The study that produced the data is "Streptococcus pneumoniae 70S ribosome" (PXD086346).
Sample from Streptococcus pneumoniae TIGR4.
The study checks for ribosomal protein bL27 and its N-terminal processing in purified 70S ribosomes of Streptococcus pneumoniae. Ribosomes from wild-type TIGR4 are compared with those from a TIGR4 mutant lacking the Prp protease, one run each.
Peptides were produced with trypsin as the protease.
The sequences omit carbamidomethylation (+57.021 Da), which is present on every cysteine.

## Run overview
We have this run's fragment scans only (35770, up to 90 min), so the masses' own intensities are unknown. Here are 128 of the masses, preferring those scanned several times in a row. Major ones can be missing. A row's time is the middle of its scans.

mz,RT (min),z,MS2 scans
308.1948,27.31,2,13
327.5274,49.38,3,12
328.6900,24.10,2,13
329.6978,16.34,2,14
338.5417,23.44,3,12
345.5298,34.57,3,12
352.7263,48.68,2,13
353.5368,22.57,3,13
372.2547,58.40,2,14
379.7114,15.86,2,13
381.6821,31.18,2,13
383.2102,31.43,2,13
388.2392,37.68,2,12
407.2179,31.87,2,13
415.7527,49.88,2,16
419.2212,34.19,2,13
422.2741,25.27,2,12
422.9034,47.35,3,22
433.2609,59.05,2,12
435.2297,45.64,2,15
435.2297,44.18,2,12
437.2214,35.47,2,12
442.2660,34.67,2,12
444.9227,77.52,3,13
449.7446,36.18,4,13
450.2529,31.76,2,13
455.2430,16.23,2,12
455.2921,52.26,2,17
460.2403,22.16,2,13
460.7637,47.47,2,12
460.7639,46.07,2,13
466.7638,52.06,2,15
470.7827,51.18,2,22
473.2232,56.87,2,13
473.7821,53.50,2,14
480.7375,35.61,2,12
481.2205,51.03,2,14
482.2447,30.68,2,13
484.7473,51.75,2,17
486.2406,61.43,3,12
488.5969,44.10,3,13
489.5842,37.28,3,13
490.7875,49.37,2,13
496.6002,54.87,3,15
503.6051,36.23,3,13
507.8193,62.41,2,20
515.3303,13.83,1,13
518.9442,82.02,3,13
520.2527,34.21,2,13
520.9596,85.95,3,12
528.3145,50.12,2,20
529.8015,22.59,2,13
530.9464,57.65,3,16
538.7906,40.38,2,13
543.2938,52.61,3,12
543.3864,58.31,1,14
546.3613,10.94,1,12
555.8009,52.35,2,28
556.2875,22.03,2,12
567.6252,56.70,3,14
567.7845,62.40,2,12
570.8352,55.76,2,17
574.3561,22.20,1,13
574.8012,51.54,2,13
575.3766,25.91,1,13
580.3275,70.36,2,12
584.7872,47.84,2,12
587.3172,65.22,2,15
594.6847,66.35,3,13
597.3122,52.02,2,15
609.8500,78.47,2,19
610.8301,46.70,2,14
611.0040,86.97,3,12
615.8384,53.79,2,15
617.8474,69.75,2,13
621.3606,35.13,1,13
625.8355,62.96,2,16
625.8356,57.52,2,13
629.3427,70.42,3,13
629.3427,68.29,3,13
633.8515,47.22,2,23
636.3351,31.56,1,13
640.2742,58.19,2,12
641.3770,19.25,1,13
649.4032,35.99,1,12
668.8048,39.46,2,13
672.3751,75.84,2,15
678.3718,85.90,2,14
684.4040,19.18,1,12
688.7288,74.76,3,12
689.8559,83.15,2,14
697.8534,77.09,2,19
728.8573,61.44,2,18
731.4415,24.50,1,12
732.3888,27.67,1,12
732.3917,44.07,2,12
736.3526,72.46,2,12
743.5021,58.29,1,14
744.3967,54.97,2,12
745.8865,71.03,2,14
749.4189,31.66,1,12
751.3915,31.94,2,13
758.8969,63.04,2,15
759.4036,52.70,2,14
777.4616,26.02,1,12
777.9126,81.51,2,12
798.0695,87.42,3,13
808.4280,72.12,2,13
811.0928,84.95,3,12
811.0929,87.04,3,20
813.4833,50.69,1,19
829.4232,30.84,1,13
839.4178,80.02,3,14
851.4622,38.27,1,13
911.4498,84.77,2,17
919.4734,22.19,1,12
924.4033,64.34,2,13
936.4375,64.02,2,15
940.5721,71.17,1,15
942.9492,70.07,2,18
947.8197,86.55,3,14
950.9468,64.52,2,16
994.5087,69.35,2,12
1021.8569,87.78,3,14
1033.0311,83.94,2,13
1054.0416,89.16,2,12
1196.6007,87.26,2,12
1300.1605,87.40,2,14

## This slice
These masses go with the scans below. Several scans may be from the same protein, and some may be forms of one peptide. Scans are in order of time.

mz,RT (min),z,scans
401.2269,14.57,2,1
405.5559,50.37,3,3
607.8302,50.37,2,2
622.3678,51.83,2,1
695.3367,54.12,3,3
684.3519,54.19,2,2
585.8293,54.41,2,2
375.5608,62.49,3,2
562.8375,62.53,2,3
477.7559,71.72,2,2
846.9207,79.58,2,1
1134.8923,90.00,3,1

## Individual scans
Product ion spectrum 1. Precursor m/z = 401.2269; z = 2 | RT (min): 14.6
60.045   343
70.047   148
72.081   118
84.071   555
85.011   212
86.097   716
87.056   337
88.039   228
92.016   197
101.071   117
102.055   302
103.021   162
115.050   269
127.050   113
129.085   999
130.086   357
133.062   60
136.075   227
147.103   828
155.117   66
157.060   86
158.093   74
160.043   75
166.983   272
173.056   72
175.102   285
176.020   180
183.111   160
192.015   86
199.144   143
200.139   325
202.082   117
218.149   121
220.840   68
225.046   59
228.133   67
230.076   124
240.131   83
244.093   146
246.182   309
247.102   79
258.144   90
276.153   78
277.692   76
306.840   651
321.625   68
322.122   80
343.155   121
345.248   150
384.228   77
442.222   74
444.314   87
Proposed sequence: GGDQVVVK
Match confidence: 98%
Alternatives: none found
Ions assigned:
| m/z | ion |
|---|---|
| 130.086 | y1-NH3 |
| 87.056 | a2 |
| 246.182 | y2 |
| 115.050 | b2 |
| 88.039 | Imm-D |
| 345.248 | y3 |
| 230.076 | b3 |
| 72.081 | Imm-V |
| 101.071 | Imm-Q |
| 202.082 | a3 |
| 444.314 | y4 |

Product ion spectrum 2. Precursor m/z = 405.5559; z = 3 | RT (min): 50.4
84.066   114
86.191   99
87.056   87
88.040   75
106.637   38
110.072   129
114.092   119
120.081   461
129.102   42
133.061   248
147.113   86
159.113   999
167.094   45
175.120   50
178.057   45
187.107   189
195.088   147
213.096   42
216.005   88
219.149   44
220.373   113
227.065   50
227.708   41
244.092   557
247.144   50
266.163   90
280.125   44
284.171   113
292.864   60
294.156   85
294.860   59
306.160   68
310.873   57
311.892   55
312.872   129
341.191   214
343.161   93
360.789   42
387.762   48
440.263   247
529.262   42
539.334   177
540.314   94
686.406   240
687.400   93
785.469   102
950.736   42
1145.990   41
Proposed sequence: SVDQVFVVGHK
Match confidence: 99%
Alternatives: none found
Ions assigned:
| m/z | ion |
|---|---|
| 159.113 | a2 |
| 244.092 | int(DQ) |
| 120.081 | Imm-F |
| 440.263 | y4 |
| 686.406 | y6 |
| 341.191 | y3 |
| 187.107 | b2 |
| 539.334 | y5 |
| 195.088 | int(GH) |
| 110.072 | Imm-H |
| 284.171 | y2 |
| 785.469 | y7 |
| 343.161 | int(VDQ) |
| 266.163 | y2-H2O |
| 147.113 | y1 |
| 294.156 | int(VGH) |
| 88.040 | Imm-D |
| 247.144 | int(VF) |
| 167.094 | int(GH-CO) |
| 219.149 | int(VF-CO) |
| 529.262 | b5 |
| 129.102 | y1-H2O |

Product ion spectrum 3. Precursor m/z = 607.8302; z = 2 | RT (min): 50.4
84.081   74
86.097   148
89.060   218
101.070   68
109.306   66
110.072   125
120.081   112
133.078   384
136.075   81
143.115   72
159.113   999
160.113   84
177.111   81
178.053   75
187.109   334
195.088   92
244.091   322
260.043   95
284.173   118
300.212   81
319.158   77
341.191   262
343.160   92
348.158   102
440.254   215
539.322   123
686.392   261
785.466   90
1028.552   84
Same neutral mass as scan 2, in a different charge state and at about the same time. Recurring here: that scan's b2, y2, y3, y4, y5, y6 and y7.
Proposed sequence: SVDQVFVVGHK
Match confidence: 99%
Alternatives: none found
Ions assigned:
| m/z | ion |
|---|---|
| 159.113 | a2 |
| 187.109 | b2 |
| 244.091 | int(DQ) |
| 341.191 | y3 |
| 686.392 | y6 |
| 440.254 | y4 |
| 110.072 | Imm-H |
| 539.322 | y5 |
| 284.173 | y2 |
| 120.081 | Imm-F |
| 195.088 | int(GH) |
| 343.160 | int(VDQ) |
| 785.466 | y7 |
| 1028.552 | y9 |
| 84.081 | Imm-K-NH3 |
| 101.070 | Imm-Q |

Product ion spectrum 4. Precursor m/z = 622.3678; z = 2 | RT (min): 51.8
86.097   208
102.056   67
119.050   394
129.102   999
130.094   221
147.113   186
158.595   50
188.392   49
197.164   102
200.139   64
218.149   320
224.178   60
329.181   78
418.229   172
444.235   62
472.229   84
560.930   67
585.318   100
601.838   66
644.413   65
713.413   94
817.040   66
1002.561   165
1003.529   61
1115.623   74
Proposed sequence: KLGSDVLIAEAK
Match confidence: 99%
Alternatives: none found
Ions assigned:
| m/z | ion |
|---|---|
| 129.102 | y1-H2O |
| 218.149 | y2 |
| 86.097 | Imm-L/I |
| 147.113 | y1 |
| 418.229 | y4 |
| 1002.561 | y10 |
| 713.413 | b7 |
| 329.181 | y3-H2O |
| 1115.623 | y11 |
| 102.056 | Imm-E |
| 200.139 | y2-H2O |
| 224.178 | b2-H2O |

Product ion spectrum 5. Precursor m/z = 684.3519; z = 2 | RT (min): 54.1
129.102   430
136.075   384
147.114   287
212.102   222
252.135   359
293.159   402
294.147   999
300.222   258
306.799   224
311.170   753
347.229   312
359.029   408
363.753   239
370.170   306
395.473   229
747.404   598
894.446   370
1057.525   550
Proposed sequence: NPVYFGGGSAASIK
Match confidence: 90%
Alternatives: none found
Ions assigned:
| m/z | ion |
|---|---|
| 294.147 | b3-NH3 |
| 311.170 | b3 |
| 747.404 | y9 |
| 1057.525 | y11 |
| 129.102 | y1-H2O |
| 293.159 | b3-H2O |
| 136.075 | Imm-Y |
| 347.229 | y3 |
| 147.114 | y1 |
| 212.102 | b2 |

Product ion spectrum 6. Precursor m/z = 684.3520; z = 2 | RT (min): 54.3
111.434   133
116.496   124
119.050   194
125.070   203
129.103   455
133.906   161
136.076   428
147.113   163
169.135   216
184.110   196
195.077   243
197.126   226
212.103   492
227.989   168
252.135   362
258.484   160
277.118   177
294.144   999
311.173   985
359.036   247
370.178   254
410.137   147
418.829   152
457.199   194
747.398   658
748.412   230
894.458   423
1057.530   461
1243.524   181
Same precursor as scan 5 and at about the same time. The peaks in common include scan 5's b2, b3, y1, y9 and y11.
Proposed sequence: NPVYFGGGSAASIK
Match confidence: 90%
Alternatives: none found
Ions assigned:
| m/z | ion |
|---|---|
| 294.144 | b3-NH3 |
| 311.173 | b3 |
| 747.398 | y9 |
| 212.103 | b2 |
| 1057.530 | y11 |
| 129.103 | y1-H2O |
| 136.076 | Imm-Y |
| 894.458 | y10 |
| 195.077 | b2-NH3 |
| 184.110 | a2 |
| 147.113 | y1 |

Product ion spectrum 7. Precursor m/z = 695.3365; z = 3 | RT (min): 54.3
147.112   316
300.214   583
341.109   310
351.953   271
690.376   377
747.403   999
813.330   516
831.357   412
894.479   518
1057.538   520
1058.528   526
Against scan 6, the neutral mass is about 716.30 Da heavier. The peaks in common include scan 6's y1, y9, y10 and y11.
Proposed sequence: ENDETKNPVYFGGGSAASIK
Match confidence: 90%
Alternatives: none found
Ions assigned:
| m/z | ion |
|---|---|
| 747.403 | y9 |
| 1057.538 | y11 |
| 894.479 | y10 |
| 813.330 | b7-H2O |
| 831.357 | b7 |
| 690.376 | y8 |
| 147.112 | y1 |
| 341.109 | b3-H2O |

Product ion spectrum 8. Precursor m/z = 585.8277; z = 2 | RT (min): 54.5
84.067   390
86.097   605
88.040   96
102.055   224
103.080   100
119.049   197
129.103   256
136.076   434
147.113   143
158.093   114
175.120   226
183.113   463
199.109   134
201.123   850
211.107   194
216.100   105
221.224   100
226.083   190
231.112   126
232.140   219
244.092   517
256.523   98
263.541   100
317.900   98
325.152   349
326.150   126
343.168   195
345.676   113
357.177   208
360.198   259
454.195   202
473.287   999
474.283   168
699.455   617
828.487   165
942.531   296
Proposed sequence: EVNELILQGR
Match confidence: 99%
Alternatives: none found
Ions assigned:
| m/z | ion |
|---|---|
| 473.287 | y4 |
| 201.123 | a2 |
| 699.455 | y6 |
| 86.097 | Imm-L/I |
| 244.092 | int(NE) |
| 325.152 | b3-H2O |
| 942.531 | y8 |
| 360.198 | y3 |
| 175.120 | y1 |
| 102.055 | a1 |
| 232.140 | y2 |
| 357.177 | int(NEL) |
| 454.195 | b4-H2O |
| 343.168 | y3-NH3 |
| 211.107 | b2-H2O |
| 226.083 | int(NE-H2O) |
| 828.487 | y7 |
| 158.093 | y1-NH3 |

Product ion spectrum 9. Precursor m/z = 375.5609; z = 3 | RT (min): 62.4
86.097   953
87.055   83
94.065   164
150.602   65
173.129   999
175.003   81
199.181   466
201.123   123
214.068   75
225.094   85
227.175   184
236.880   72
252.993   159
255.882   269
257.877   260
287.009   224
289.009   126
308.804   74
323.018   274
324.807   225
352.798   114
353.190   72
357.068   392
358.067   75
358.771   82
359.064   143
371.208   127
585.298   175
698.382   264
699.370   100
Proposed sequence: SLLILVDHSK
Match confidence: 90%
Alternatives: none found
Ions assigned:
| m/z | ion |
|---|---|
| 173.129 | a2 |
| 86.097 | Imm-L/I |
| 199.181 | int(LL-CO) |
| 698.382 | y6 |
| 227.175 | int(LL) |
| 585.298 | y5 |
| 371.208 | y3 |
| 201.123 | b2 |
| 353.190 | y3-H2O |

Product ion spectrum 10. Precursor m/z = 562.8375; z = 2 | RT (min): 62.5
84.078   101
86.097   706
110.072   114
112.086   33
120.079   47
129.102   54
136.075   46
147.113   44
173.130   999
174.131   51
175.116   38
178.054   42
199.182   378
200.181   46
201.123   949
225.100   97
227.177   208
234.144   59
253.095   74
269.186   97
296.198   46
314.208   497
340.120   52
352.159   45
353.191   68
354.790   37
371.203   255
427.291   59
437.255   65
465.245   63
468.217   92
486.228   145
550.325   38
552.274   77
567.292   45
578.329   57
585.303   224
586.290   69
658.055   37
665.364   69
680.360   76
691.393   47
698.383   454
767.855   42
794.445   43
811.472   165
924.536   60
The same neutral mass as scan 9, in a different charge state and at about the same time. The peaks in common include scan 9's b2, y3, y5 and y6.
Proposed sequence: SLLILVDHSK
Match confidence: 99%
Alternatives: none found
Ions assigned:
| m/z | ion |
|---|---|
| 173.130 | a2 |
| 201.123 | b2 |
| 86.097 | Imm-L/I |
| 314.208 | b3 |
| 698.383 | y6 |
| 199.182 | int(LL-CO) |
| 371.203 | y3 |
| 585.303 | y5 |
| 227.177 | int(LL) |
| 811.472 | y7 |
| 486.228 | y4 |
| 110.072 | Imm-H |
| 225.100 | int(HS) |
| 468.217 | y4-H2O |
| 253.095 | int(DH) |
| 353.191 | y3-H2O |
| 465.245 | int(LVDH) |
| 427.291 | b4 |
| 234.144 | y2 |
| 129.102 | y1-H2O |
| 174.131 | a2 isotope |
| 296.198 | b3-H2O |
| 567.292 | y5-H2O |
| 352.159 | int(VDH) |
| 147.113 | y1 |
| 794.445 | y7-NH3 |

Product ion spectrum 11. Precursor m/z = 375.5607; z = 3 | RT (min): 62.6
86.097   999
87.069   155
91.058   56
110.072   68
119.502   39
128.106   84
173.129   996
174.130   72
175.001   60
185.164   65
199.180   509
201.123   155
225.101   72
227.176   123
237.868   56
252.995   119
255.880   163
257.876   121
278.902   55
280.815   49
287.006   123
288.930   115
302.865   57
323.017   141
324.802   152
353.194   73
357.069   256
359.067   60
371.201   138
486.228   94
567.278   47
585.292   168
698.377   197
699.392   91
Same neutral mass as scan 10, in a different charge state and at about the same time. Shared peaks include scan 10's b2, y3, y4, y5 and y6.
Proposed sequence: SLLILVDHSK
Match confidence: 99%
Alternatives: none found
Ions assigned:
| m/z | ion |
|---|---|
| 86.097 | Imm-L/I |
| 173.129 | a2 |
| 199.180 | int(LL-CO) |
| 698.377 | y6 |
| 585.292 | y5 |
| 201.123 | b2 |
| 371.201 | y3 |
| 227.176 | int(LL) |
| 486.228 | y4 |
| 353.194 | y3-H2O |
| 174.130 | a2 isotope |
| 110.072 | Imm-H |
| 567.278 | y5-H2O |

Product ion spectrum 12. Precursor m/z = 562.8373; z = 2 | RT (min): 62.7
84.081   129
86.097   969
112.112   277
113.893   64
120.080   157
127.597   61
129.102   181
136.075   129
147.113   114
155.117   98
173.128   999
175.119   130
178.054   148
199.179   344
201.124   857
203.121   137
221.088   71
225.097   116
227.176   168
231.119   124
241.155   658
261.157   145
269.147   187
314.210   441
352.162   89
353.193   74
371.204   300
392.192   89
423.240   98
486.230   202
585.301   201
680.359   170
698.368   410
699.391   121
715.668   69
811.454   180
The same neutral mass as scan 11, at another charge and at about the same time. Recurring here: that scan's b2, y3, y4 and y5.
Proposed sequence: SLLILVDHSK
Match confidence: 99%
Alternatives: none found
Ions assigned:
| m/z | ion |
|---|---|
| 173.128 | a2 |
| 86.097 | Imm-L/I |
| 201.124 | b2 |
| 314.210 | b3 |
| 199.179 | int(LL-CO) |
| 371.204 | y3 |
| 486.230 | y4 |
| 585.301 | y5 |
| 129.102 | y1-H2O |
| 227.176 | int(LL) |
| 84.081 | Imm-K-NH3 |
| 225.097 | int(HS) |
| 147.113 | y1 |
| 352.162 | int(VDH) |
| 353.193 | y3-H2O |

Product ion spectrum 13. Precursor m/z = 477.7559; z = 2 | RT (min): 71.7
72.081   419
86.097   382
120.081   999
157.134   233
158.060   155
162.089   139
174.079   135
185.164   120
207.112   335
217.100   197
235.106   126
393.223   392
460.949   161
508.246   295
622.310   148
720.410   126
Proposed sequence: FSVIDAFR
Match confidence: 90%
Alternatives: none found
Ions assigned:
| m/z | ion |
|---|---|
| 120.081 | Imm-F |
| 72.081 | Imm-V |
| 393.223 | y3 |
| 86.097 | Imm-L/I |
| 207.112 | a2 |
| 508.246 | y4 |
| 217.100 | b2-H2O |
| 720.410 | y6 |
| 235.106 | b2 |

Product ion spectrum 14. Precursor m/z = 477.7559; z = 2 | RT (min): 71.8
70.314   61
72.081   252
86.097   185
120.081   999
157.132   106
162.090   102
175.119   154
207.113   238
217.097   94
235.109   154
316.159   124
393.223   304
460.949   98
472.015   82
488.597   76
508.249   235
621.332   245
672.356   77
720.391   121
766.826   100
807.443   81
The same precursor as scan 13 and at about the same time. The peaks in common include that scan's b2, y3 and y4.
Proposed sequence: FSVIDAFR
Match confidence: 99%
Alternatives: none found
Ions assigned:
| m/z | ion |
|---|---|
| 120.081 | Imm-F |
| 393.223 | y3 |
| 72.081 | Imm-V |
| 621.332 | y5 |
| 207.113 | a2 |
| 508.249 | y4 |
| 86.097 | Imm-L/I |
| 175.119 | y1 |
| 235.109 | b2 |
| 720.391 | y6 |
| 217.097 | b2-H2O |
| 807.443 | y7 |

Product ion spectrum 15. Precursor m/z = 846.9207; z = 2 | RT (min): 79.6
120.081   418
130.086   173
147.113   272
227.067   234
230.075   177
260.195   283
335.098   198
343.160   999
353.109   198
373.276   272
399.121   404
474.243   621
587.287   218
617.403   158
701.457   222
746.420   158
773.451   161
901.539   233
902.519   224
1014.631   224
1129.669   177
Proposed sequence: EDGDFDLEAVQTIIK
Match confidence: 99%
Alternatives: none found
Ions assigned:
| m/z | ion |
|---|---|
| 120.081 | Imm-F |
| 399.121 | b4-H2O |
| 260.195 | y2 |
| 147.113 | y1 |
| 373.276 | y3 |
| 227.067 | b2-H2O |
| 901.539 | y8 |
| 1014.631 | y9 |
| 701.457 | y6 |
| 1129.669 | y10 |
| 130.086 | y1-NH3 |

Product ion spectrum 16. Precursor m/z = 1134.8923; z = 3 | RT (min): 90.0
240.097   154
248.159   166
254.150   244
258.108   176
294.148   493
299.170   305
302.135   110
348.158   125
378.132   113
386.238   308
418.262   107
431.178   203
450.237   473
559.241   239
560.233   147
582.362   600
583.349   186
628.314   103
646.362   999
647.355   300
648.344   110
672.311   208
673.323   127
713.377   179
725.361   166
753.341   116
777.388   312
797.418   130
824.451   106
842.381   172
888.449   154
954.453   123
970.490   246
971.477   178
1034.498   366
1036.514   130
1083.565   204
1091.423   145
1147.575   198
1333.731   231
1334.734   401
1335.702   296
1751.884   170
Proposed sequence: SDVEQIQYVNHQAEESLTALLEQMPVGVM(ox)K
Match confidence: 90%
Alternatives: none found
Ions assigned:
| m/z | ion |
|---|---|
| 646.362 | y6 |
| 582.362 | y6-CH4SO |
| 294.148 | y2 |
| 450.237 | y4 |
| 1034.498 | y9 |
| 777.388 | y7 |
| 386.238 | y4-CH4SO |
| 254.150 | int(PVG) |
| 559.241 | b5 |
| 672.311 | b6 |
| 431.178 | b4 |
| 1147.575 | y10 |
| 888.449 | y8-NH3 |
| 1036.514 | y19-H2O 2+ |
| 302.135 | b3 |

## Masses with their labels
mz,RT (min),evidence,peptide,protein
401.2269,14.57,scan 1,GGDQVVVK,Cyclic-di-AMP phosphodiesterase (A0A0H2USK7)
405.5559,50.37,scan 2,SVDQVFVVGHK,Cyclic-di-AMP phosphodiesterase (A0A0H2USK7)
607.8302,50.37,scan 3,SVDQVFVVGHK,Cyclic-di-AMP phosphodiesterase (A0A0H2USK7)
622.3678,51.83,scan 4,KLGSDVLIAEAK,Cyclic-di-AMP phosphodiesterase (A0A0H2USK7)
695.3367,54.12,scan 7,ENDETKNPVYFGGGSAASIK,Cyclic-di-AMP phosphodiesterase (A0A0H2USK7)
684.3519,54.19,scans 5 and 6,NPVYFGGGSAASIK,Cyclic-di-AMP phosphodiesterase (A0A0H2USK7)
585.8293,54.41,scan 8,EVNELILQGR,Cyclic-di-AMP phosphodiesterase (A0A0H2USK7)
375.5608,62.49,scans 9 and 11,SLLILVDHSK,Cyclic-di-AMP phosphodiesterase (A0A0H2USK7)
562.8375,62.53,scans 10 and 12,SLLILVDHSK,Cyclic-di-AMP phosphodiesterase (A0A0H2USK7)
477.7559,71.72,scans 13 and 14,FSVIDAFR,Cyclic-di-AMP phosphodiesterase (A0A0H2USK7)
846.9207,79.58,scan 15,EDGDFDLEAVQTIIK,Cyclic-di-AMP phosphodiesterase (A0A0H2USK7)
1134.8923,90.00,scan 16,SDVEQIQYVNHQAEESLTALLEQMPVGVM(ox)K,Cyclic-di-AMP phosphodiesterase (A0A0H2USK7)

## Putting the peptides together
- Scans 1, 2, 3, 4, 5, 6, 7, 8, 9, 10, 11, 12, 13, 14, 15 and 16: 10 peptides of Cyclic-di-AMP phosphodiesterase (SP_2205, A0A0H2USK7). These scans cover residues 60-89, 111-125, 242-249, 290-317, 336-346, 412-421 and 540-561 of its 657 residues.